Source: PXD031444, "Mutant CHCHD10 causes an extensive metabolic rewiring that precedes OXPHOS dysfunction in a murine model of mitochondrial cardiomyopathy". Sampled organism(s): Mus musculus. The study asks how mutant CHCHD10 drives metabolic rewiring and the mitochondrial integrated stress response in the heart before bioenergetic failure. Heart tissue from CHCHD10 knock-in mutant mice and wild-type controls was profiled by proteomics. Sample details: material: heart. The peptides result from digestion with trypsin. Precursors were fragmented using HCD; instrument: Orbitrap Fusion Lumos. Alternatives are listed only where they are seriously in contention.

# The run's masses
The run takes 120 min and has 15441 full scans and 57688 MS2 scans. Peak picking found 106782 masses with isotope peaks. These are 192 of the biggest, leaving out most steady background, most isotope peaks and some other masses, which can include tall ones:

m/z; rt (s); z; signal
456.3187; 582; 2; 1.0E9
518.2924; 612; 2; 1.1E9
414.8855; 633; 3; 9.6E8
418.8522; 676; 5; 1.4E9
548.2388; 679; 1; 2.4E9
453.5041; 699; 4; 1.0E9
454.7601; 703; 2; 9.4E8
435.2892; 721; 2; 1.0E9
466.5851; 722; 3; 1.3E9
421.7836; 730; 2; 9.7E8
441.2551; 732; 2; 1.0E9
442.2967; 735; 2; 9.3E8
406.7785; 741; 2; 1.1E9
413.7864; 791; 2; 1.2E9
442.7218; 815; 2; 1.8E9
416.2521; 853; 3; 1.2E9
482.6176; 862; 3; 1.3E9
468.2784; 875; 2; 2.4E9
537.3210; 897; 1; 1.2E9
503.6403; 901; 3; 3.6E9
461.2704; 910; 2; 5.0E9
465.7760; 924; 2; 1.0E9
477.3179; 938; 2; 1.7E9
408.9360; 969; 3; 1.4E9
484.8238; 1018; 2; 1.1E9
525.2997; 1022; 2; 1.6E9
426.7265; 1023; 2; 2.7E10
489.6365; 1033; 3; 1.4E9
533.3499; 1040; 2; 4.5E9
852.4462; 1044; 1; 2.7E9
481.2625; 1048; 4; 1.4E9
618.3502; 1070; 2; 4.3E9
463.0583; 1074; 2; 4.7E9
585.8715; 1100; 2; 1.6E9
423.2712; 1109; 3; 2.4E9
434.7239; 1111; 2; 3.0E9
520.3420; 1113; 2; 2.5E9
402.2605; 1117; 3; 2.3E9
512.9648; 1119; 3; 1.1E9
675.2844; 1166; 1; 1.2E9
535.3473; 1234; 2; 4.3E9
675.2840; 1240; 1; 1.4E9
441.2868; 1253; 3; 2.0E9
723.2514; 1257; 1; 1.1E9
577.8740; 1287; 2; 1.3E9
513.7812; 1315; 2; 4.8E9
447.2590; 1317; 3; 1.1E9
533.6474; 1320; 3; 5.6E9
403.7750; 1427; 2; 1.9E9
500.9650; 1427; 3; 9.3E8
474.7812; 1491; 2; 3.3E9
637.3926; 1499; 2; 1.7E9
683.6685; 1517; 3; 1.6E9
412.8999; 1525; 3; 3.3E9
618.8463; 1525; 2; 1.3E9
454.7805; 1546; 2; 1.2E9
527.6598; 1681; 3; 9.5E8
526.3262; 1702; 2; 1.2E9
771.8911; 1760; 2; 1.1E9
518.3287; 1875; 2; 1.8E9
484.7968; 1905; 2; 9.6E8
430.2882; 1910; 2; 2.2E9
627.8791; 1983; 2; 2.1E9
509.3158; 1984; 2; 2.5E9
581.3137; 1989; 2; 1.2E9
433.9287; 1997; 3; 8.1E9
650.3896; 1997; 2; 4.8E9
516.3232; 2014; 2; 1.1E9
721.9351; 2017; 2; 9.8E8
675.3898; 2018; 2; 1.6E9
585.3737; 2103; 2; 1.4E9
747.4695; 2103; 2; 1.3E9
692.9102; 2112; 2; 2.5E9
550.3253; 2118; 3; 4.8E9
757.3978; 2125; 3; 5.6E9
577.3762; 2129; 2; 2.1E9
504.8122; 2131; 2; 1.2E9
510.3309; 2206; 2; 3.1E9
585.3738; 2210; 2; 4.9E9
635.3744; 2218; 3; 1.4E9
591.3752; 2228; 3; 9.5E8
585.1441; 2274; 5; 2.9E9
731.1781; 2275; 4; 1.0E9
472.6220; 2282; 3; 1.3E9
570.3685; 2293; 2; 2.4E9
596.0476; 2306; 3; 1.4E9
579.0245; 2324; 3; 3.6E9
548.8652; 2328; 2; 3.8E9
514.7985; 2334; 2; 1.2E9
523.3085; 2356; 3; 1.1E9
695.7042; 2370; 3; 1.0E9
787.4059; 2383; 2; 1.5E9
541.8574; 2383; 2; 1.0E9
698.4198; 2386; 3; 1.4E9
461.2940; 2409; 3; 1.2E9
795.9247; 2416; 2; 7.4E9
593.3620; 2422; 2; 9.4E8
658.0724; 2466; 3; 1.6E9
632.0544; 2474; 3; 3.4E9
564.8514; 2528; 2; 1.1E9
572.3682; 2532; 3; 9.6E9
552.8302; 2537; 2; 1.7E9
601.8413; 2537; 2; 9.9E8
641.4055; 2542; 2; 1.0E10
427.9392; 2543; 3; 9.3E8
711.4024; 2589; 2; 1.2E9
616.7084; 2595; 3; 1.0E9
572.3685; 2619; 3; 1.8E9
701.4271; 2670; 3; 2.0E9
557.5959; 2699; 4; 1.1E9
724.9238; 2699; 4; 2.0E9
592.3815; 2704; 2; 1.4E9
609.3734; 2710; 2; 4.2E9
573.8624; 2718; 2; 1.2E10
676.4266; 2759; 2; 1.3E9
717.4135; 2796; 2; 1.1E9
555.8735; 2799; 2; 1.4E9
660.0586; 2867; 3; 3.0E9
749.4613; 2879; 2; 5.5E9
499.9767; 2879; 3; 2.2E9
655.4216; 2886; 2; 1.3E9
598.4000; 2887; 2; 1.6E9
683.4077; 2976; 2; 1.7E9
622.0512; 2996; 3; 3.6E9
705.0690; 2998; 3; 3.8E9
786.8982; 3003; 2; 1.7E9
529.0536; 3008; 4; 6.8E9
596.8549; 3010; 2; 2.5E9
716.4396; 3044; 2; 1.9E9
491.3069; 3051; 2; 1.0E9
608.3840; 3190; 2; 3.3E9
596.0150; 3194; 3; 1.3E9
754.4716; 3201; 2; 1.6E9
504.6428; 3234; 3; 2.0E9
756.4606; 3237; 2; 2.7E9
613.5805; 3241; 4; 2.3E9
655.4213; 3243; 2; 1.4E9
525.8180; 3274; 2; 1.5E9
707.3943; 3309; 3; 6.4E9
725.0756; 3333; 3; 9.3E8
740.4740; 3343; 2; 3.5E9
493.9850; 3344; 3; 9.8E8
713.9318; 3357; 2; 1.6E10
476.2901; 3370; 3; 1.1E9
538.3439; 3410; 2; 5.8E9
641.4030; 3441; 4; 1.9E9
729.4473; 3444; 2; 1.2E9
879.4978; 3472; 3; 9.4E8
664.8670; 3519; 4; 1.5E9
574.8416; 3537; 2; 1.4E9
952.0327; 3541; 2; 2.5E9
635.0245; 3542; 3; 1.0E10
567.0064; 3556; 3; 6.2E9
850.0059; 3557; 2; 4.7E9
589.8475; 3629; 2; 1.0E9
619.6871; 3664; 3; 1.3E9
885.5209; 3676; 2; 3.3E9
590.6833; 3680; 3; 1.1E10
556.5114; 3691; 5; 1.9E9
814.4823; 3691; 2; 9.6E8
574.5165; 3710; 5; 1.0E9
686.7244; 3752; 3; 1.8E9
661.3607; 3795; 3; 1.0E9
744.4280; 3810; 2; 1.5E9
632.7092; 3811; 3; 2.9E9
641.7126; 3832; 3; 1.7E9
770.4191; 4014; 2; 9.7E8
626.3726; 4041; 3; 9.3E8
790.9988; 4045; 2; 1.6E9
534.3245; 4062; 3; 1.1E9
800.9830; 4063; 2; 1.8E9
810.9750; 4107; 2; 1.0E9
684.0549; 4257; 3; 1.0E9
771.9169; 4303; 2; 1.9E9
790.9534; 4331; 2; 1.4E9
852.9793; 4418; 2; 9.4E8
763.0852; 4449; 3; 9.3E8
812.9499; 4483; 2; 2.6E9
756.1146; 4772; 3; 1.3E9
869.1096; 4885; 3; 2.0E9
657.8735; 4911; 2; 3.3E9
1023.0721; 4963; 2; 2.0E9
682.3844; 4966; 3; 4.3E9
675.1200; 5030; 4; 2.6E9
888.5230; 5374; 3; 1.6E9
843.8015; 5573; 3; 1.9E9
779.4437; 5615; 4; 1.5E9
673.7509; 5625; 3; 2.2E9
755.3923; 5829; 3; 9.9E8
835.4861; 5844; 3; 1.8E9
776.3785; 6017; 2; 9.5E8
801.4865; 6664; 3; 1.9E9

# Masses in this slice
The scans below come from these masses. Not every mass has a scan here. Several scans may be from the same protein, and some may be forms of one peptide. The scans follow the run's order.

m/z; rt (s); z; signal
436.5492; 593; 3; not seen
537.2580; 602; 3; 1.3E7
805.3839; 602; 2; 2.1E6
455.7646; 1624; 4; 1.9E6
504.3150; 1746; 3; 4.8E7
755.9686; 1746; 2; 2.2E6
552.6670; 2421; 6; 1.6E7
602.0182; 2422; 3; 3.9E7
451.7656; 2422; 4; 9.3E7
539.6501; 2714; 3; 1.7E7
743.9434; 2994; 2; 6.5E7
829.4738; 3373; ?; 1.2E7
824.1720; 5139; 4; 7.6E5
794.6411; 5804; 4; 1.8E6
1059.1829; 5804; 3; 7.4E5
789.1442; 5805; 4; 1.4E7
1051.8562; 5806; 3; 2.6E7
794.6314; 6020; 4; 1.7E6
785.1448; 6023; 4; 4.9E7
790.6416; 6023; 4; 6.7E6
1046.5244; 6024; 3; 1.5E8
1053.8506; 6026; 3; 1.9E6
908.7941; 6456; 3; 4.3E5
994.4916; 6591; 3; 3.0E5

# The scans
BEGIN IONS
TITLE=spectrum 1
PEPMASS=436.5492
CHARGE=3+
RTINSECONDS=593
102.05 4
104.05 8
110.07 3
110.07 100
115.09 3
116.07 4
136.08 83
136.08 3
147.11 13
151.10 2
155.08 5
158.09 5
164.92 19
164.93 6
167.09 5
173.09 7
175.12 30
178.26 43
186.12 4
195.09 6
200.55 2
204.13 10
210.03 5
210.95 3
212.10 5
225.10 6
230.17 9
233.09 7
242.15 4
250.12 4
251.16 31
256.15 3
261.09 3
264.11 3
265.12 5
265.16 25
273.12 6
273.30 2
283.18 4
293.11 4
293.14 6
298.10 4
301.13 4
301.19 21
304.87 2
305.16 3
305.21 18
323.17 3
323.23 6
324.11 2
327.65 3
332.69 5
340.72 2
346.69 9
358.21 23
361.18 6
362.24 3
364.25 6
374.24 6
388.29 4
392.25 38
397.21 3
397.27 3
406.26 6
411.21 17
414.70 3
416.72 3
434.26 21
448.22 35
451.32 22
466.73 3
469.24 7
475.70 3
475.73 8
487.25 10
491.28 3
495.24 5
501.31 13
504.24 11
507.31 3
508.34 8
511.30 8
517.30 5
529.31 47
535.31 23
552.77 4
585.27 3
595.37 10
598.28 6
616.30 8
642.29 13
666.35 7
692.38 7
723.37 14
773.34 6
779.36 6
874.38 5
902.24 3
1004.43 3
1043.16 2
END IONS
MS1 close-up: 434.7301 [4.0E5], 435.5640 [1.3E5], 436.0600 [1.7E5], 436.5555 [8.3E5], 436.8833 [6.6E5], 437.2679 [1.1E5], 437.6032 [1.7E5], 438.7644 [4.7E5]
Match: [TMTpro]-ETMGHSADR
ID confidence: 0.99
From: Trifunctional enzyme subunit beta, mitochondrial (Hadhb, Q99JY0)
Ion assignments: immonium E 102.05, immonium M 104.05, immonium H 110.07, y1-NH3 158.09, y1 175.12, y2-NH3 273.12, y5++ 293.14, tag ion 305.21, y3 361.18, a1 406.26, b1 434.26, y4 448.22, a2 507.31, b2-H2O 517.30, b2 535.31, y5 585.27, y6 642.29, b3 666.35, b4 723.37, y7 773.34, y8 874.38

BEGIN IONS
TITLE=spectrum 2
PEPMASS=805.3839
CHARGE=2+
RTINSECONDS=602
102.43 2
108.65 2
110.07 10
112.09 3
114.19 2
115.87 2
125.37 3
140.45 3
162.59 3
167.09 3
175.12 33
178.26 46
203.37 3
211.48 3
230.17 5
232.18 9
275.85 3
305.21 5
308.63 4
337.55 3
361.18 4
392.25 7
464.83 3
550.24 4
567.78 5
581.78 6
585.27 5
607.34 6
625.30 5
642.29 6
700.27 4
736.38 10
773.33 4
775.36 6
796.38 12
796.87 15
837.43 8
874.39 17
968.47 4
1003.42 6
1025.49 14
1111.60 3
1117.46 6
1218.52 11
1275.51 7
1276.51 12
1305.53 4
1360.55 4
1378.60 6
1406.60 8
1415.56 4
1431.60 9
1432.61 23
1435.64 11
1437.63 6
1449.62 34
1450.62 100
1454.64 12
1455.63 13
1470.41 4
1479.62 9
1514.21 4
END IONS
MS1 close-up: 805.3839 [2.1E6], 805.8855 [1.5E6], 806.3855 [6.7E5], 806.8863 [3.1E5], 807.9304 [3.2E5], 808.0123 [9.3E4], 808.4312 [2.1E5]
Compared with scan 1, this peptide measures about 302.13 Da heavier. Recurring here: scan 1's y1, y3, y5, y6, y7 and y8. Moved by the same mass: scan 1's b1 to 736.38 (b4 here), b2 to 837.43 (b5 here), b3 to 968.47 (b6 here), b4 to 1025.49 (b7 here).
Match: [TMTpro]-STNETMGHSADR
ID confidence: 0.99
From: Trifunctional enzyme subunit beta, mitochondrial (Hadhb, Q99JY0)
Ion assignments: immonium H 110.07, immonium R-NH3 112.09, y1 175.12, tag ion 305.21, y3 361.18, b1 392.25, y10-H2O++ 550.24, b8++ 581.78, y5 585.27, b3 607.34, b9++ 625.30, y6 642.29, b4 736.38, y7 773.33, prec-H2O++ 796.38, prec-NH3++ 796.87, b5 837.43, y8 874.39, b6 968.47, y9 1003.42, b7 1025.49, y10 1117.46, y11 1218.52, b11 1435.64

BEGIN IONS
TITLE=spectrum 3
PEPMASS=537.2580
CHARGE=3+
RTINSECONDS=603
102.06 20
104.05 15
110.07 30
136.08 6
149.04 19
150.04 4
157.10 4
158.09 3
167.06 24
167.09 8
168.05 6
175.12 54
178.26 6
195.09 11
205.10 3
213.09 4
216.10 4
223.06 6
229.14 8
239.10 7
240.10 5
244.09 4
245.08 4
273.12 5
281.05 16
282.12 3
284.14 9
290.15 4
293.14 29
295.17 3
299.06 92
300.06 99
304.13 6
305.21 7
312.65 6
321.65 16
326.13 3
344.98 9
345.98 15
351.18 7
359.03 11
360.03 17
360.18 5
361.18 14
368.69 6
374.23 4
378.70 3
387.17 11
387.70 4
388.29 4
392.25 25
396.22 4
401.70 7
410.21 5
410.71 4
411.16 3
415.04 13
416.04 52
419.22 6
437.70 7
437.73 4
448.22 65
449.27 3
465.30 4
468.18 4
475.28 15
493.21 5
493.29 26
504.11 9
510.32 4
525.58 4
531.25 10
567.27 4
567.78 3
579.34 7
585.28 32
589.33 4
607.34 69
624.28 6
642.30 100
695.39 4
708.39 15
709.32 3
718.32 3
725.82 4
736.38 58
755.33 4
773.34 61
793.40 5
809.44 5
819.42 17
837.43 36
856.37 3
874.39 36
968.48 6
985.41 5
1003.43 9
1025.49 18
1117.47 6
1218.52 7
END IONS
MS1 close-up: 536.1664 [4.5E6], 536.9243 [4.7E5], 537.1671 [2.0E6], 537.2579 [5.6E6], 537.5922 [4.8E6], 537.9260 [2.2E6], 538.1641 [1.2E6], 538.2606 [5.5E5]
Same neutral mass as scan 2, in a different charge state and at about the same time. Shared peaks include scan 2's y3, y5, y6, y7, y8, y9, y10 and y11.
Match: [TMTpro]-STNETMGHSADR
ID confidence: 0.99
From: Trifunctional enzyme subunit beta, mitochondrial (Hadhb, Q99JY0)
Ion assignments: immonium E 102.06, immonium M 104.05, immonium H 110.07, y1-NH3 158.09, int. GH-CO 167.09, y1 175.12, int. GH 195.09, y4-NH3++ 216.10, int. NE 244.09, y2-NH3 273.12, int. GHS 282.12, y5-H2O++ 284.14, y2 290.15, y5++ 293.14, tag ion 305.21, y6-H2O++ 312.65, y6++ 321.65, int. MGH 326.13, y3 361.18, y7++ 387.17, b1 392.25, int. HSAD 411.16, y8++ 437.70, y4 448.22, a2 465.30, b2-H2O 475.28, y9-H2O++ 493.21, b2 493.29, prec-H2O+++ 531.25, y5-H2O 567.27, a3 579.34, y5 585.28, b3-H2O 589.33, b3 607.34, y6-H2O 624.28, y6 642.30, a4 708.39, b11-H2O++ 709.32, b11++ 718.32, b4 736.38, y7-H2O 755.33, y7 773.34, a5 809.44, b5-H2O 819.42, b5 837.43, y8-H2O 856.37, y8 874.39, b6 968.48, y9-H2O 985.41, y9 1003.43, b7 1025.49, y10 1117.47, y11 1218.52

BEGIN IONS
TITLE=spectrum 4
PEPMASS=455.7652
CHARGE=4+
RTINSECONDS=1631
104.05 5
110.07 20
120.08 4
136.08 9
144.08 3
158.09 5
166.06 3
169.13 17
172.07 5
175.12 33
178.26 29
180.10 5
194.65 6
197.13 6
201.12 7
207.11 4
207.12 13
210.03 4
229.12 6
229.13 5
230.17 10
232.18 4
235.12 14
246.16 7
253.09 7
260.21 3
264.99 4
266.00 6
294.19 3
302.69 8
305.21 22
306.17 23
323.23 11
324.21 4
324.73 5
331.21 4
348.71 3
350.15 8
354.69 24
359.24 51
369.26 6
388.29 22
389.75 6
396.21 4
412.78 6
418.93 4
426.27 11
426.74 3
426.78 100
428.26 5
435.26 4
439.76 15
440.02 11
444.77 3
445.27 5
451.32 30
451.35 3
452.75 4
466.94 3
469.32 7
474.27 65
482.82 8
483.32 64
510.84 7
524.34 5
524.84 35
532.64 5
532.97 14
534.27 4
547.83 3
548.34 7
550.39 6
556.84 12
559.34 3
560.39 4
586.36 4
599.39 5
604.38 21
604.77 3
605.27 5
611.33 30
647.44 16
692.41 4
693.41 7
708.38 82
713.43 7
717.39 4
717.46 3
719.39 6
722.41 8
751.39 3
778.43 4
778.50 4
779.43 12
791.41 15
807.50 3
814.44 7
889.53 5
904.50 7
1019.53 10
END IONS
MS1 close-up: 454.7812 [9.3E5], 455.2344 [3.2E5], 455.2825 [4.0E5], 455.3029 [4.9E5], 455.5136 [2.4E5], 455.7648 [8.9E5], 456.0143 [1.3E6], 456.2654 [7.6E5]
Match: [TMTpro]-K[TMTpro]DLM[Oxidation]PHDLAR
ID confidence: 0.99
From: Trifunctional enzyme subunit beta, mitochondrial (Hadhb, Q99JY0)
Ion assignments: immonium M 104.05, immonium H 110.07, y1-NH3 158.09, y1 175.12, int. DL-CO 201.12, int. PH-CO 207.12, int. DL 229.12, y2-NH3 229.13, int. PH 235.12, y2 246.16, int. HD 253.09, tag ion 305.21, y5++ 306.17, int. PHD 350.15, y6++ 354.69, y3 359.24, b1++ 369.26, b2++ 426.78, prec-CH4SO++++ 439.76, prec-CH4SO++++ 13C 440.02, y4 474.27, b3++ 483.32, int. PHDLA 534.27, b4-H2O++ 547.83, b4++ 556.84, y5 611.33, y6 708.38, b8-NH3++ 779.43, y7-CH4SO 791.41, y8-CH4SO 904.50, y9-CH4SO 1019.53

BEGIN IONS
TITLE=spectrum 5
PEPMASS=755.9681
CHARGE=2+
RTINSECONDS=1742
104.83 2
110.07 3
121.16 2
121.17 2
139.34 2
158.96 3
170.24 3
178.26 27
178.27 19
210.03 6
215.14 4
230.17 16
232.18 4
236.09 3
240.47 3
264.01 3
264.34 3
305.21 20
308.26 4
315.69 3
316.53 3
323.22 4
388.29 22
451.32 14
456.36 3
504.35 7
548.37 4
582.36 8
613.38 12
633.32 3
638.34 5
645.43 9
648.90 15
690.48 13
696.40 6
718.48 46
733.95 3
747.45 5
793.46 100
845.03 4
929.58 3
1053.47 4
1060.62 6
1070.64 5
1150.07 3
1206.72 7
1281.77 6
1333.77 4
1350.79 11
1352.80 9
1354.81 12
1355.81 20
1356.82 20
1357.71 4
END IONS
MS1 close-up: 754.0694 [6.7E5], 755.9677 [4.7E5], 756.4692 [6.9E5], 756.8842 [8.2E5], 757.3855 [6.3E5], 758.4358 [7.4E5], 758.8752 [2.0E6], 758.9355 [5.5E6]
Match: TLAK[TMTpro]PNMK[TMTpro]
ID confidence: 0.99
From: Trifunctional enzyme subunit beta, mitochondrial (Hadhb, Q99JY0)
Ion assignments: b2 215.14, tag ion 305.21, y1 451.32, int. AK[TMTpro] 504.35, y2 582.36, y5++ 613.38, y6++ 648.90, a4 690.48, y3 696.40, b4 718.48, prec-NH3++ 747.45, y4 793.46, b6 929.58, b7 1060.62

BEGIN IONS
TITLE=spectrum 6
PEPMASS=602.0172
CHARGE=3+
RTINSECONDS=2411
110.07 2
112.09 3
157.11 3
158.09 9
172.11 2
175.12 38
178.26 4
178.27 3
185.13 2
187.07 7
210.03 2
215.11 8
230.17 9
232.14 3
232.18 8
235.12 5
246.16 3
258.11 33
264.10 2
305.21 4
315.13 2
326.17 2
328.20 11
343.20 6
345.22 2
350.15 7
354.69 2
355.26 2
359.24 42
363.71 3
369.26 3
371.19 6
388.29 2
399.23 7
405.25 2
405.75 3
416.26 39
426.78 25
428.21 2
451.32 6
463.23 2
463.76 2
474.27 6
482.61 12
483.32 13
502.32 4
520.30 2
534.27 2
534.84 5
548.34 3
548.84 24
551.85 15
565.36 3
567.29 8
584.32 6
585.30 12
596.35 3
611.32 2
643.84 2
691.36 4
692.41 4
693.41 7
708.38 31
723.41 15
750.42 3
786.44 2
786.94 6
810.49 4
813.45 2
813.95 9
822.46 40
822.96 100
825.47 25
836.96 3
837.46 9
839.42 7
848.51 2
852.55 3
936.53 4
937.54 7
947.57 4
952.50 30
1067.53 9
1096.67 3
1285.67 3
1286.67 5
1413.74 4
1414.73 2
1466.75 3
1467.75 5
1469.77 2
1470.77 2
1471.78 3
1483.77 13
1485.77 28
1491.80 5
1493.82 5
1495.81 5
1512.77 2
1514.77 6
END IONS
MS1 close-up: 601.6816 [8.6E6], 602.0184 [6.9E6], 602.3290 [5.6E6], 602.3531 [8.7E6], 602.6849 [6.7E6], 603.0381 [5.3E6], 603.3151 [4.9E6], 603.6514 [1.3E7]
Relative to scan 4, the neutral mass is about 16.00 Da lighter. Recurring here: that scan's b3++, y1, y2, y3, y4, y5, y6 and y6++. Shifted by that mass, divided by the ion's charge: that scan's b4++ to 548.84.
Match: [TMTpro]-K[TMTpro]DLMPHDLAR
ID confidence: 0.99
From: Trifunctional enzyme subunit beta, mitochondrial (Hadhb, Q99JY0)
Ion assignments: immonium H 110.07, immonium R-NH3 112.09, y1-H2O 157.11, y1-NH3 158.09, y1 175.12, y2 246.16, tag ion 305.21, int. PHD 350.15, y6++ 354.69, y3 359.24, b1++ 369.26, b2++ 426.78, int. PHDL 463.23, y4 474.27, b3++ 483.32, y9++ 534.27, b4++ 548.84, prec-NH3+++ 596.35, y5 611.32, y6-NH3 691.36, y6 708.38, b7++ 723.41, y7 839.42, b2 852.55, y8 952.50, y9 1067.53, b4 1096.67

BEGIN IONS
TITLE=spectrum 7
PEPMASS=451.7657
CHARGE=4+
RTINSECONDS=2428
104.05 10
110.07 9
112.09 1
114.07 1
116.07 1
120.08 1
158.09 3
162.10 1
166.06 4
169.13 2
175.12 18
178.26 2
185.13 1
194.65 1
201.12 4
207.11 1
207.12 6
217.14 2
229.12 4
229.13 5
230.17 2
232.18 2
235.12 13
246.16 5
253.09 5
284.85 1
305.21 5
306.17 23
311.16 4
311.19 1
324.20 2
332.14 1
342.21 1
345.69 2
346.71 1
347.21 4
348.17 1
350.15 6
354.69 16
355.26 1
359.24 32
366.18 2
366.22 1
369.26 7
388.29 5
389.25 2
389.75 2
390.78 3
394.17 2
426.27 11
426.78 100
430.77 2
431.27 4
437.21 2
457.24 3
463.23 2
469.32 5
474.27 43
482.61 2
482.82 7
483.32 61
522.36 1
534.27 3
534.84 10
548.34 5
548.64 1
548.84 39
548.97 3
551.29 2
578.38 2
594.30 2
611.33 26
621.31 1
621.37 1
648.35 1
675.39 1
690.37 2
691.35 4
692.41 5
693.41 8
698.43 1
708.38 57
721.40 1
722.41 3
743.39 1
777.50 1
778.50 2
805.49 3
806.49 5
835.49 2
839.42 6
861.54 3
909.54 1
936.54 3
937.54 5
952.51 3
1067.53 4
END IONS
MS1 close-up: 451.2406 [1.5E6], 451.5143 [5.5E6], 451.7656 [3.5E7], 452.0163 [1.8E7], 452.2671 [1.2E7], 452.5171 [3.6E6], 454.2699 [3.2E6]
The same neutral mass as scan 6, in a different charge state and at about the same time. Shared peaks include scan 6's y4, y5, y6, y6++, y7, y8, y9 and y9++.
Match: [TMTpro]-K[TMTpro]DLMPHDLAR
ID confidence: 0.99
From: Trifunctional enzyme subunit beta, mitochondrial (Hadhb, Q99JY0)
Ion assignments: immonium M 104.05, immonium H 110.07, immonium R-NH3 112.09, y1-NH3 158.09, y1 175.12, int. LA 185.13, int. DL-CO 201.12, int. PH-CO 207.12, int. DL 229.12, y2-NH3 229.13, int. PH 235.12, y2 246.16, int. HD 253.09, tag ion 305.21, y5++ 306.17, y3-NH3 342.21, y6-H2O++ 345.69, int. PHD 350.15, y6++ 354.69, y3 359.24, int. HDL 366.18, b1++ 369.26, b2++ 426.78, int. HDLA 437.21, y4-NH3 457.24, int. PHDL 463.23, y4 474.27, b7+++ 482.61, b3++ 483.32, y9++ 534.27, b4++ 548.84, y5-NH3 594.30, y5 611.33, y6-H2O 690.37, y6-NH3 691.35, y6 708.38, y7 839.42, y8 952.51, y9 1067.53

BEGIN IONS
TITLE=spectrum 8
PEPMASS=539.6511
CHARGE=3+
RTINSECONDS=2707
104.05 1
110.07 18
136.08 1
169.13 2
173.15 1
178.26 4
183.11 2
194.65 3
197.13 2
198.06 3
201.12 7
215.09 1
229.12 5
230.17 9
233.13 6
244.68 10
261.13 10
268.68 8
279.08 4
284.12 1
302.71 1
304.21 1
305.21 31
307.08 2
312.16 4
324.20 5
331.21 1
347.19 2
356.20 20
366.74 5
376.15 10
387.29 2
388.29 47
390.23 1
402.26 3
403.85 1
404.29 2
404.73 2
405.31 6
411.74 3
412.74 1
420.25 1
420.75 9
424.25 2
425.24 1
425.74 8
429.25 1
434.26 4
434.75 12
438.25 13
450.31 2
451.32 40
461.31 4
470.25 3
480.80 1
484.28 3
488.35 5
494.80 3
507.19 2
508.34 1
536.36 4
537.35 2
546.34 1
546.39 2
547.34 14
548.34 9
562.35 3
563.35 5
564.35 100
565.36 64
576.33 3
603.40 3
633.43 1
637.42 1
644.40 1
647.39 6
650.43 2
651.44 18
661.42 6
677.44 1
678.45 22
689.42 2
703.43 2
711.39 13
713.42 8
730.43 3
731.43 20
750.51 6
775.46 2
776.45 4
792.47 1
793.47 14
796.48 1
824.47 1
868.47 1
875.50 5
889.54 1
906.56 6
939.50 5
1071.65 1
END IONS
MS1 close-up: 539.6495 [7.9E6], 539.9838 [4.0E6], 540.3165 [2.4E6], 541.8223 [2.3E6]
Match: K[TMTpro]MM[Oxidation]LDLNK[TMTpro]
ID confidence: 0.60
Also possible: [TMTpro]-KMM[Oxidation]LDLNK[TMTpro], probability 0.30
From: Trifunctional enzyme subunit beta, mitochondrial (Hadhb, Q99JY0)
Ion assignments (best match): immonium M 104.05, int. LD-CO 201.12, int. LD 229.12, int. M[Oxidation]L-CO 233.13, int. M[Oxidation]L 261.13, int. MM[Oxidation] 279.08, tag ion 305.21, y3-NH3++ 331.21, b3-H2O++ 347.19, b3++ 356.20, int. M[Oxidation]LD 376.15, a1 405.31, b4++ 412.74, y1 451.32, b5++ 470.25, int. MM[Oxidation]LD 507.19, a2 536.36, b2-H2O 546.34, y2-NH3 548.34, b2 564.35, y2 565.36, b3-CH4SO 647.39, y3-NH3 661.42, y3 678.45, b3 711.39, y4-NH3 776.45, y4 793.47, a4 796.48, b4 824.47, b5-CH4SO 875.50, y5-NH3 889.54, y5 906.56, b5 939.50

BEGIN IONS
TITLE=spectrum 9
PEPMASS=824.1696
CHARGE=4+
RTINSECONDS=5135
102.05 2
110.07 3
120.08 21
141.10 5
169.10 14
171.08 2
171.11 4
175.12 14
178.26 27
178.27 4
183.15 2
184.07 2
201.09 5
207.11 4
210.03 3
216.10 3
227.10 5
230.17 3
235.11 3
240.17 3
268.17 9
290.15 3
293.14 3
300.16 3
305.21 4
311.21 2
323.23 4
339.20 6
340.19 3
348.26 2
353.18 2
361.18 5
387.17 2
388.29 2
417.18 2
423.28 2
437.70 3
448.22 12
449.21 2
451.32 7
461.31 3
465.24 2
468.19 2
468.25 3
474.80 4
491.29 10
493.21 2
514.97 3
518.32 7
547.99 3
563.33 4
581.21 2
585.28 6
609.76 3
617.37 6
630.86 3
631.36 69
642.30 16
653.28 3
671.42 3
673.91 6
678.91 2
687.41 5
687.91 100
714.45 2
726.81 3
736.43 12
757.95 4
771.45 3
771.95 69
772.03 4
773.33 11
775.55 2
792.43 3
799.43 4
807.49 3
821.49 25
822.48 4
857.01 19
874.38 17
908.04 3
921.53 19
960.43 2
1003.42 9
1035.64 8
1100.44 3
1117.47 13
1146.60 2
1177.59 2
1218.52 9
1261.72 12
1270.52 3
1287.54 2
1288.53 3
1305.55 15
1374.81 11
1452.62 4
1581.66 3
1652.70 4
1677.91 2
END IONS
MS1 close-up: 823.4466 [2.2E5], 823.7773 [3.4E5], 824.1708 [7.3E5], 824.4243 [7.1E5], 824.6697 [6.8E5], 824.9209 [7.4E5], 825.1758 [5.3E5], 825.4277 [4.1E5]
Relative to scan 2, the neutral mass is about 1683.90 Da heavier. The peaks in common include scan 2's y3, y5, y6, y7, y8, y9, y10 and y11.
Match: [TMTpro]-RLNFLSPELPAVAEFSTNETMGHSADR
ID confidence: 0.99
From: Trifunctional enzyme subunit beta, mitochondrial (Hadhb, Q99JY0)
Ion assignments: immonium E 102.05, immonium H 110.07, immonium F 120.08, int. PA-CO 141.10, int. PA 169.10, int. AV 171.11, y1 175.12, int. AE 201.09, int. FS-CO 207.11, y4-NH3++ 216.10, int. PE 227.10, int. FS 235.11, int. PAV 268.17, y2 290.15, y5++ 293.14, int. VAE 300.16, tag ion 305.21, int. PAVA 339.20, int. PEL 340.19, y3 361.18, y7++ 387.17, y8++ 437.70, y4 448.22, int. PAVAE 468.25, b5++ 474.80, y9-H2O++ 493.21, b6++ 518.32, y5 585.28, y11++ 609.76, b8++ 631.36, y6 642.30, y12++ 653.28, b3-NH3 671.42, b9-H2O++ 678.91, b9++ 687.91, y13++ 726.81, b10++ 736.43, b11++ 771.95, y7 773.33, b12++ 821.49, b13++ 857.01, y8 874.38, b14++ 921.53, y18++ 960.43, y9 1003.42, b6 1035.64, y10-NH3 1100.44, y10 1117.47, y11 1218.52, b8 1261.72, y12-H2O 1287.54, y12-NH3 1288.53, y12 1305.55, b9 1374.81, y13 1452.62, y14 1581.66, y15 1652.70

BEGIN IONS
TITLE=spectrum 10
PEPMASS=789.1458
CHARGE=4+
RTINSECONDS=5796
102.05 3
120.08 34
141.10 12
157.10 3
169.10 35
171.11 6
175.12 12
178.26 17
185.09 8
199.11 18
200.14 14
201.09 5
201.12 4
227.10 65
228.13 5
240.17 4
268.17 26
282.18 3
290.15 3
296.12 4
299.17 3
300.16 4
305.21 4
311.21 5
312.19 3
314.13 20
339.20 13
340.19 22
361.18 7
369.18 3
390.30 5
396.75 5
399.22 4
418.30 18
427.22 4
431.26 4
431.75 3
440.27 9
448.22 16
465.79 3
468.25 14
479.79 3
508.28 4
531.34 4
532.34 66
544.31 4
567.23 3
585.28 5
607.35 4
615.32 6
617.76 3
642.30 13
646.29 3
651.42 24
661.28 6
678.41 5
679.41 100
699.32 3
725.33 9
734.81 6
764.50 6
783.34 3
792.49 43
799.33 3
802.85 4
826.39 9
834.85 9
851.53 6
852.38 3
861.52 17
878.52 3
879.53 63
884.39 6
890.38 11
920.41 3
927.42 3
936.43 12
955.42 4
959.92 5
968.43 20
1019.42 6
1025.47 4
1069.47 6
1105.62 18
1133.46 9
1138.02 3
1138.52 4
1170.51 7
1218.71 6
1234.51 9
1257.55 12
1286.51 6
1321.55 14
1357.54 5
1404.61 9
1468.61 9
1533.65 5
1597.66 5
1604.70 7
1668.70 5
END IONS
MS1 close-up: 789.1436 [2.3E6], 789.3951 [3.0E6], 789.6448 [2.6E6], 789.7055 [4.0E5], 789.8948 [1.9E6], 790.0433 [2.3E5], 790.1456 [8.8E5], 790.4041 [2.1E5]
Compared with scan 9, this peptide measures about 140.10 Da lighter. Shared peaks include scan 9's y1, y2, y3, y4, y5 and y6.
Match: [TMTpro]-LNFLSPELPAVAEFSTNETM[Oxidation]GHSADR
ID confidence: 0.99
From: Trifunctional enzyme subunit beta, mitochondrial (Hadhb, Q99JY0)
Ion assignments: immonium E 102.05, immonium F 120.08, int. PA-CO 141.10, int. SP-CO 157.10, int. PA 169.10, int. AV 171.11, y1 175.12, int. SP 185.09, int. PE-CO 199.11, int. AE 201.09, int. LS 201.12, int. PE 227.10, int. PAV 268.17, int. LPA 282.18, y2 290.15, int. SPE-H2O 296.12, int. VAE 300.16, tag ion 305.21, int. SPE 314.13, int. PAVA 339.20, int. PEL 340.19, y3 361.18, a1 390.30, b1 418.30, int. LSPE 427.22, y4 448.22, int. PAVAE 468.25, int. PELPA 508.28, b2 532.34, y10++ 567.23, y5 585.28, int. PELPAV 607.35, int. PAVAEF 615.32, y11++ 617.76, y6 642.30, a3 651.42, y12++ 661.28, b3 679.41, y7-CH4SO 725.33, y13++ 734.81, a4 764.50, b4 792.49, y14++ 799.33, y15-CH4SO++ 802.85, y15++ 834.85, a5 851.53, y16-CH4SO++ 852.38, b5-H2O 861.52, b5 879.53, y16++ 884.39, y8 890.38, y18-CH4SO++ 936.43, y9-CH4SO 955.42, y18-NH3++ 959.92, y18++ 968.43, y9 1019.42, y10-CH4SO 1069.47, b7 1105.62, y10 1133.46, y21++ 1138.02, y21++ 13C 1138.52, y11-CH4SO 1170.51, b8 1218.71, y11 1234.51, y12-CH4SO 1257.55, y12 1321.55, y13-CH4SO 1404.61, y13 1468.61, y14-CH4SO 1533.65, y14 1597.66, y15-CH4SO 1604.70, y15 1668.70

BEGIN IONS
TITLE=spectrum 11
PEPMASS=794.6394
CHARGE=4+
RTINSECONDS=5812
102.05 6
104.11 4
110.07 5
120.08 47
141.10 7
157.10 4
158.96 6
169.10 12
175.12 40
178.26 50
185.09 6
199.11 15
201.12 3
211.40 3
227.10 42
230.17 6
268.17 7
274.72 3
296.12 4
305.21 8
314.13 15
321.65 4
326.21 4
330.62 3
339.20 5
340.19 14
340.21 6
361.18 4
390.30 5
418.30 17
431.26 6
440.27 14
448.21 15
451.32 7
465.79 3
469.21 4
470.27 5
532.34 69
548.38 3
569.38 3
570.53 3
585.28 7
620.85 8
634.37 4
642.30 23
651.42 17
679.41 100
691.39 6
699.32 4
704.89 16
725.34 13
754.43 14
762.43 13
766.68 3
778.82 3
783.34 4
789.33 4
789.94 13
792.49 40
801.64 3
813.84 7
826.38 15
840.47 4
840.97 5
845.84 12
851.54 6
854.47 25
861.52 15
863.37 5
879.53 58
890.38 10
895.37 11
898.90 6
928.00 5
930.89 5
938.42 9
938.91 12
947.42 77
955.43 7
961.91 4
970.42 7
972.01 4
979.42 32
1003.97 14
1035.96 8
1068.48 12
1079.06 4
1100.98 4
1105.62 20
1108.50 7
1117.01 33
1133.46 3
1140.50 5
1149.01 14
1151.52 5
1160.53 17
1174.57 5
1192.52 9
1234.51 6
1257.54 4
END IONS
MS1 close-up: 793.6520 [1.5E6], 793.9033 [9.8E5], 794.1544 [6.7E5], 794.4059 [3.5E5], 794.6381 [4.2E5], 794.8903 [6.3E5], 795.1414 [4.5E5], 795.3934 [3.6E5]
Compared with scan 10, this peptide measures about 21.97 Da heavier. Shared peaks include that scan's y1, y3, y4, y5, y6, y8, y10 and y11. Moved by the same mass, divided by the ion's charge: that scan's y15++ to 845.84, y16++ to 895.37, y18++ to 979.42, y21++ to 1149.01.
Match: [TMTpro]-LNFLSPELPAVAEFSTNETM[Oxidation]GHSADR and a sodium ion in place of a proton (+21.982 Da), position not fixed by the fragments
ID confidence: 0.90
From: Trifunctional enzyme subunit beta, mitochondrial (Hadhb, Q99JY0)
Ion assignments: immonium E 102.05, immonium H 110.07, immonium F 120.08, int. PA-CO 141.10, int. SP-CO 157.10, int. PA 169.10, y1 175.12, int. SP 185.09, int. PE-CO 199.11, int. LS 201.12, int. PE 227.10, int. PAV 268.17, int. SPE-H2O 296.12, tag ion 305.21, int. SPE 314.13, y6++ 321.65, int. PAVA 339.20, int. PEL 340.19, y3 361.18, a1 390.30, b1 418.30, y4 448.21, int. VAE[Cation:Na]F 469.21, b2 532.34, y5 585.28, y6 642.30, a3 651.42, b3 679.41, y7-CH4SO 725.34, y7 789.33, b4 792.49, y15-CH4SO++ 813.84, y8-CH4SO 826.38, y15++ 845.84, a5 851.54, b5-H2O 861.52, y16-CH4SO++ 863.37, b5 879.53, y8 890.38, y16++ 895.37, y17-CH4SO++ 898.90, y17++ 930.89, y18-CH4SO++ 947.42, y18-H2O++ 970.42, y18++ 979.42, y19-CH4SO++ 1003.97, y19++ 1035.96, b7 1105.62, y21-CH4SO++ 1117.01, y10 1133.46, y21-NH3++ 1140.50, y21++ 1149.01, y22-CH4SO++ 1160.53, y22++ 1192.52, y11 1234.51, y12-CH4SO 1257.54

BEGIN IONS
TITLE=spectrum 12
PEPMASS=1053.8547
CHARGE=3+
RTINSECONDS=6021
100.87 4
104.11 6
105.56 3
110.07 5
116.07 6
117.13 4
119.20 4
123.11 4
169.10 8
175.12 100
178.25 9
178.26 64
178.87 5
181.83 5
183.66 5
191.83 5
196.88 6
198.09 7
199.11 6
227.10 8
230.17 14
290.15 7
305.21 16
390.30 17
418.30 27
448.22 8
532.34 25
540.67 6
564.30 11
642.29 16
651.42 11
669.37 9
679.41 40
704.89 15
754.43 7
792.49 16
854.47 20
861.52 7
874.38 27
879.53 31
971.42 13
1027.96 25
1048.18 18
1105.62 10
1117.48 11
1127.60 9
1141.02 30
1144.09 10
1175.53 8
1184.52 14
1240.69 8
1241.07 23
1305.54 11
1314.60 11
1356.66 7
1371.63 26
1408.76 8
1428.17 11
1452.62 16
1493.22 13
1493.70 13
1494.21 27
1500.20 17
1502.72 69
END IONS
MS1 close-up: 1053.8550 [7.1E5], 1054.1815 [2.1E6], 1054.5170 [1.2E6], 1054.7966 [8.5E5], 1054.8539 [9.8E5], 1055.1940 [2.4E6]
Relative to scan 11, the neutral mass is about 15.99 Da lighter. Recurring here: that scan's b1, b2, b3, b4, b5, y1, y4 and y6. Shifted by that mass, divided by the ion's charge: that scan's y8 to 874.38, y10 to 1117.48, y21++ to 1141.02, y22++ to 1184.52.
Match: [TMTpro]-LNFLSPELPAVAEFSTNETMGHSADR plus a sodium ion in place of a proton (+21.982 Da), site not determined
ID confidence: 0.90
From: Trifunctional enzyme subunit beta, mitochondrial (Hadhb, Q99JY0)
Ion assignments: immonium H 110.07, int. PA 169.10, y1 175.12, y2 290.15, tag ion 305.21, a1 390.30, b1 418.30, y4 448.22, b2 532.34, y6 642.29, a3 651.42, b3 679.41, b4 792.49, b5-H2O 861.52, y8 874.38, b5 879.53, prec-NH3+++ 1048.18, y10 1117.48, b7 1127.60, y21++ 1141.02, y22-H2O++ 1175.53, y22++ 1184.52, b8 1240.69, y23++ 1241.07, y12 1305.54, y24++ 1314.60, b22++ 1356.66, y25++ 1371.63, b10 1408.76, y13 1452.62, b25++ 1493.22

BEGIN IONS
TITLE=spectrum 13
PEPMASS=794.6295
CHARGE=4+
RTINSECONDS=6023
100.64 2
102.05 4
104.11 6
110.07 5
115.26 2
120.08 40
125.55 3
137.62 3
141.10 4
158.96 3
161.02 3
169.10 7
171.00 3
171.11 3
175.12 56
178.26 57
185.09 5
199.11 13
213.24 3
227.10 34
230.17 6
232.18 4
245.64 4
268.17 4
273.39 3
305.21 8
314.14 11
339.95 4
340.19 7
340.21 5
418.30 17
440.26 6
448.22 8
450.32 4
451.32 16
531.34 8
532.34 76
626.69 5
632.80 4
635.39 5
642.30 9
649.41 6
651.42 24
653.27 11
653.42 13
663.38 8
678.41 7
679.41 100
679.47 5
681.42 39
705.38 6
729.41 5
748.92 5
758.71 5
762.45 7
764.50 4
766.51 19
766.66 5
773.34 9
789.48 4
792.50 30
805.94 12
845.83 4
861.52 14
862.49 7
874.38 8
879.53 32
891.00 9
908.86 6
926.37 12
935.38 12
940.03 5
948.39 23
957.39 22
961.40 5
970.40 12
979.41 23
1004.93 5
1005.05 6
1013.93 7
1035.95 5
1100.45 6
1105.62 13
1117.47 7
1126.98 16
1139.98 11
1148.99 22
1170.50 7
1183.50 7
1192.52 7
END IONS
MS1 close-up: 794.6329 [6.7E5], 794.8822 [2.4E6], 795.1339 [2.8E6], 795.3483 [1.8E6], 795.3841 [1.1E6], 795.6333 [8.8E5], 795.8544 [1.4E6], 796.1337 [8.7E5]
Compared with scan 12, this peptide measures about 15.95 Da heavier. Shared peaks include scan 12's b3, b4, b5, y1, y4, y6, y8 and y10. Shifted by that mass, divided by the ion's charge: scan 12's y21++ to 1148.99, y22++ to 1192.52.
Match: [TMTpro]-LNFLSPELPAVAEFSTNETMGHSADR plus a calcium ion in place of two protons (+37.947 Da), site not determined
ID confidence: 0.90
From: Trifunctional enzyme subunit beta, mitochondrial (Hadhb, Q99JY0)
Ion assignments: immonium E 102.05, immonium H 110.07, immonium F 120.08, int. PA-CO 141.10, int. PA 169.10, int. AV 171.11, y1 175.12, int. SP 185.09, int. PE-CO 199.11, int. PE 227.10, int. PAV 268.17, tag ion 305.21, int. SPE 314.14, int. PEL 340.19, b1 418.30, y4 448.22, b2 532.34, y6 642.30, a3 651.42, y12++ 653.27, b3 679.41, a4 764.50, y7 773.34, b4 792.50, y15++ 845.83, b5-H2O 861.52, y8 874.38, b5 879.53, y18-H2O++ 970.40, y18++ 979.41, y19++ 1035.95, b7 1105.62, y10 1117.47, y21-H2O++ 1139.98, y21++ 1148.99, y22-H2O++ 1183.50, y22++ 1192.52

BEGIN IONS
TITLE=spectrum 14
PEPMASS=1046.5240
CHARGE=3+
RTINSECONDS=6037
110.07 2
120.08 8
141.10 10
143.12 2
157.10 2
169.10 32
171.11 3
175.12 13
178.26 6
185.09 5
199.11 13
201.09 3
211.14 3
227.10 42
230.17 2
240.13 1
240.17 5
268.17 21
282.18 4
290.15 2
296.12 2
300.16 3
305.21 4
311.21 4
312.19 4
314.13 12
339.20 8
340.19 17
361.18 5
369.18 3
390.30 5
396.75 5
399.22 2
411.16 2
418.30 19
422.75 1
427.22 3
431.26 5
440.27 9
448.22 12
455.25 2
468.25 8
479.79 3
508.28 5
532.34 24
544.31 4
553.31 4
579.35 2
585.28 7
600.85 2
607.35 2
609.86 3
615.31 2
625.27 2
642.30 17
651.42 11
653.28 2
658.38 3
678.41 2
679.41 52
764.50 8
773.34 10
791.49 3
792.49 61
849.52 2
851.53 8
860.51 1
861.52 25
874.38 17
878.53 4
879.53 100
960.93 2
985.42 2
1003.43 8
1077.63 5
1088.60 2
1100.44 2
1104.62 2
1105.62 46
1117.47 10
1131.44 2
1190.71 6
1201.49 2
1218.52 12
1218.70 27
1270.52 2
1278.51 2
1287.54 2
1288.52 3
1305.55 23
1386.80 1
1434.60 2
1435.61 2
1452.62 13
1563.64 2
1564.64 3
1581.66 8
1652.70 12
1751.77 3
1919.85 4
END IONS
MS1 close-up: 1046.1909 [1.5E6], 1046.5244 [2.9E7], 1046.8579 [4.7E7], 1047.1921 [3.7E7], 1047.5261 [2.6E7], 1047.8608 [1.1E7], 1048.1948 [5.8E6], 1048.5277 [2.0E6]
Against scan 10, the neutral mass is about 16.00 Da lighter. Shared peaks include that scan's b7, b8, y1, y2, y3, y4, y5 and y6. Moved by the same mass: scan 10's y8 to 874.38, y9 to 1003.43, y10 to 1117.47, y11 to 1218.52, y12 to 1305.55.
Match: [TMTpro]-LNFLSPELPAVAEFSTNETMGHSADR
ID confidence: 0.99
From: Trifunctional enzyme subunit beta, mitochondrial (Hadhb, Q99JY0)
Ion assignments: immonium H 110.07, immonium F 120.08, int. PA-CO 141.10, int. AV-CO 143.12, int. SP-CO 157.10, int. PA 169.10, int. AV 171.11, y1 175.12, int. SP 185.09, int. PE-CO 199.11, int. AE 201.09, int. LP 211.14, int. PE 227.10, int. PAV 268.17, int. LPA 282.18, y2 290.15, int. SPE-H2O 296.12, int. VAE 300.16, tag ion 305.21, int. SPE 314.13, int. PAVA 339.20, int. PEL 340.19, y3 361.18, a1 390.30, int. HSAD 411.16, b1 418.30, int. LSPE 427.22, y4 448.22, int. PAVAE 468.25, int. PELPA 508.28, b2 532.34, y5 585.28, int. PELPAV 607.35, int. PAVAEF 615.31, y6-NH3 625.27, y6 642.30, a3 651.42, y12++ 653.28, b3 679.41, a4 764.50, y7 773.34, b4 792.49, a5 851.53, b5-H2O 861.52, y8 874.38, b5 879.53, y9-H2O 985.42, y9 1003.43, a7 1077.63, b7-NH3 1088.60, y10-NH3 1100.44, b7 1105.62, y10 1117.47, a8 1190.71, y11-NH3 1201.49, y11 1218.52, b8 1218.70, y12-H2O 1287.54, y12-NH3 1288.52, y12 1305.55, b10 1386.80, y13-H2O 1434.60, y13-H2O 13C 1435.61, y13 1452.62, y14-H2O 1563.64, y14-NH3 1564.64, y14 1581.66, y15 1652.70, y16 1751.77, y18 1919.85

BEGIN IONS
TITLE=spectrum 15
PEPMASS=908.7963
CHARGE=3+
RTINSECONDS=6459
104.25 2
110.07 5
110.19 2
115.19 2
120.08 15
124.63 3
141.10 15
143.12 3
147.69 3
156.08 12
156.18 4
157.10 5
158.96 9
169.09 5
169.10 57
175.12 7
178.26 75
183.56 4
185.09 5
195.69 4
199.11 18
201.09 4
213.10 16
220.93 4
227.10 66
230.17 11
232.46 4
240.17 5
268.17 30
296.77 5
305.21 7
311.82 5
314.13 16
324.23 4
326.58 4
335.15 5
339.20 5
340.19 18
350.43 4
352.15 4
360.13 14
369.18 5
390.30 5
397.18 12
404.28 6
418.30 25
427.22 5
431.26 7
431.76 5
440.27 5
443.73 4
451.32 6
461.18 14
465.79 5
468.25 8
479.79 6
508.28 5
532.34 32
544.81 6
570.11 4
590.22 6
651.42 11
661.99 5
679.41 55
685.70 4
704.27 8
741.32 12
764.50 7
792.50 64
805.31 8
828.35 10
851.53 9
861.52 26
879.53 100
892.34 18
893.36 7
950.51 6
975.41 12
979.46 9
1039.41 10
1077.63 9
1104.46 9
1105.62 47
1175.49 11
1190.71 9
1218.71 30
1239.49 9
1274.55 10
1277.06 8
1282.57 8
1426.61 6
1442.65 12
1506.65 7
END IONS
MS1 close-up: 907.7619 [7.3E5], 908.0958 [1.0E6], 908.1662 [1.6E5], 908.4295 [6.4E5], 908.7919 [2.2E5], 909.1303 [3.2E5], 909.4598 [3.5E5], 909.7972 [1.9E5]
Relative to scan 10, the neutral mass is about 429.19 Da lighter. Shared peaks include scan 10's b1, b2, b3, b4, b5, b7 and b8. Shifted by that mass: that scan's y9 to 590.22 (y5 here), y10 to 704.27 (y6 here), y11 to 805.31 (y7 here), y12 to 892.34 (y8 here), y13 to 1039.41 (y9 here).
Match: [TMTpro]-LNFLSPELPAVAEFSTNETM[Oxidation]GH
ID confidence: 0.90
From: Trifunctional enzyme subunit beta, mitochondrial (Hadhb, Q99JY0)
Ion assignments: immonium H 110.07, immonium F 120.08, int. PA-CO 141.10, y1 156.08, int. SP-CO 157.10, int. PA 169.10, int. SP 185.09, int. PE-CO 199.11, int. AE 201.09, y2 213.10, int. PE 227.10, int. PAV 268.17, tag ion 305.21, int. SPE 314.13, int. PAVA 339.20, int. PEL 340.19, y3 360.13, a1 390.30, y4-CH4SO 397.18, b1 418.30, int. LSPE 427.22, y4 461.18, int. PAVAE 468.25, int. PELPA 508.28, b2 532.34, y5 590.22, a3 651.42, b3 679.41, y6 704.27, y7-CH4SO 741.32, a4 764.50, b4 792.50, y7 805.31, y8-CH4SO 828.35, a5 851.53, b5-H2O 861.52, b5 879.53, y8 892.34, y9-CH4SO 975.41, y9 1039.41, a7 1077.63, y10-CH4SO 1104.46, b7 1105.62, y11-CH4SO 1175.49, a8 1190.71, b8 1218.71, y11 1239.49, y14-CH4SO 1442.65, y14 1506.65

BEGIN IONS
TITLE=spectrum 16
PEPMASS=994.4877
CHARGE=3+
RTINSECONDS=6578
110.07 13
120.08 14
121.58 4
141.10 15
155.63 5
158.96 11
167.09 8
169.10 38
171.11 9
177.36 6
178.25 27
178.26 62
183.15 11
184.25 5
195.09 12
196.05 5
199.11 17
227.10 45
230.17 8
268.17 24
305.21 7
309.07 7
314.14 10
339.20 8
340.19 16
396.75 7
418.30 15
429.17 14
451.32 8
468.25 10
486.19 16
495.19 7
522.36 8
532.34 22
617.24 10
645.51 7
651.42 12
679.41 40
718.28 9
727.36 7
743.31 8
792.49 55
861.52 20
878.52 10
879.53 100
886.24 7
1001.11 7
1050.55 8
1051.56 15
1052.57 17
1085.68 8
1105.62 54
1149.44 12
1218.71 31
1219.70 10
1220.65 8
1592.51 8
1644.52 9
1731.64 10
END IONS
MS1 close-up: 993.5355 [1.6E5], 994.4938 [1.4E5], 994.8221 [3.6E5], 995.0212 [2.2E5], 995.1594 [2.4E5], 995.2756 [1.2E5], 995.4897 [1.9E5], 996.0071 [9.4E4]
Relative to scan 14, this peptide measures about 156.11 Da lighter. The peaks in common include scan 14's b1, b2, b3, b4, b5, b7 and b8. Shifted by that mass: scan 14's y5 to 429.17 (y4 here), y6 to 486.19 (y5 here), y7 to 617.24 (y6 here), y8 to 718.28 (y7 here), y12 to 1149.44 (y11 here).
Match: [TMTpro]-LNFLSPELPAVAEFSTNETMGHSAD
ID confidence: 0.99
From: Trifunctional enzyme subunit beta, mitochondrial (Hadhb, Q99JY0)
Ion assignments: immonium H 110.07, immonium F 120.08, int. PA-CO 141.10, int. GH-CO 167.09, int. PA 169.10, int. AV 171.11, int. GH 195.09, int. PE-CO 199.11, int. PE 227.10, int. PAV 268.17, tag ion 305.21, int. SPE 314.14, int. PAVA 339.20, int. PEL 340.19, b1 418.30, y4 429.17, int. PAVAE 468.25, y5 486.19, b2 532.34, y6 617.24, a3 651.42, b3 679.41, y7 718.28, b4 792.49, b5-H2O 861.52, b5 879.53, b7 1105.62, y11 1149.44, b8 1218.71

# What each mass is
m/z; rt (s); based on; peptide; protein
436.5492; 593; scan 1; [TMTpro]-ETMGHSADR; Hadhb
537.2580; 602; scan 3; [TMTpro]-STNETMGHSADR; Hadhb
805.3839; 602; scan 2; [TMTpro]-STNETMGHSADR; Hadhb
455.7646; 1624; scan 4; [TMTpro]-K[TMTpro]DLM[Oxidation]PHDLAR; Hadhb
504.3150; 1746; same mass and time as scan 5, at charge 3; TLAK[TMTpro]PNMK[TMTpro]; Hadhb
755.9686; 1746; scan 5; TLAK[TMTpro]PNMK[TMTpro]; Hadhb
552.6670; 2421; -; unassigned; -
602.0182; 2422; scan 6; [TMTpro]-K[TMTpro]DLMPHDLAR; Hadhb
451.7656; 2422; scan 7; [TMTpro]-K[TMTpro]DLMPHDLAR; Hadhb
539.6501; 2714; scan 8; K[TMTpro]MM[Oxidation]LDLNK[TMTpro] (site uncertain); Hadhb
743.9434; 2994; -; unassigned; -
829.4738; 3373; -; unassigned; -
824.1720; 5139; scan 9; [TMTpro]-RLNFLSPELPAVAEFSTNETMGHSADR; Hadhb
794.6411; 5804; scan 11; [TMTpro]-LNFLSPELPAVAEFSTNETM[Oxidation]GHSADR with a sodium ion in place of a proton (+21.982 Da) (unlocalised); Hadhb
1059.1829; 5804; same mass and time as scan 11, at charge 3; [TMTpro]-LNFLSPELPAVAEFSTNETM[Oxidation]GHSADR and a sodium ion in place of a proton (+21.982 Da), position not fixed by the fragments; Hadhb
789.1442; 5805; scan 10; [TMTpro]-LNFLSPELPAVAEFSTNETM[Oxidation]GHSADR; Hadhb
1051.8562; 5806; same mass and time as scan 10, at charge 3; [TMTpro]-LNFLSPELPAVAEFSTNETM[Oxidation]GHSADR; Hadhb
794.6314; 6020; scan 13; [TMTpro]-LNFLSPELPAVAEFSTNETMGHSADR with a calcium ion in place of two protons (+37.947 Da); the site is not settled; Hadhb
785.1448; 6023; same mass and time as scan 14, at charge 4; [TMTpro]-LNFLSPELPAVAEFSTNETMGHSADR; Hadhb
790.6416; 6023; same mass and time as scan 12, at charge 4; [TMTpro]-LNFLSPELPAVAEFSTNETMGHSADR, carrying a sodium ion in place of a proton (+21.982 Da) at an undetermined site; Hadhb
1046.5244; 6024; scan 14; [TMTpro]-LNFLSPELPAVAEFSTNETMGHSADR; Hadhb
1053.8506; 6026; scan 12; [TMTpro]-LNFLSPELPAVAEFSTNETMGHSADR with a sodium ion in place of a proton (+21.982 Da) (unlocalised); Hadhb
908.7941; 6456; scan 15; [TMTpro]-LNFLSPELPAVAEFSTNETM[Oxidation]GH; Hadhb
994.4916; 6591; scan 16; [TMTpro]-LNFLSPELPAVAEFSTNETMGHSAD; Hadhb

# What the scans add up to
- Scans 1, 2, 3, 4, 5, 6, 7, 8, 9, 10, 11, 12, 13, 14, 15 and 16: 9 peptides of Trifunctional enzyme subunit beta, mitochondrial (Hadhb, Q99JY0). These scans cover residues 46-53, 73-82, 182-189 and 204-230 of its 475 residues.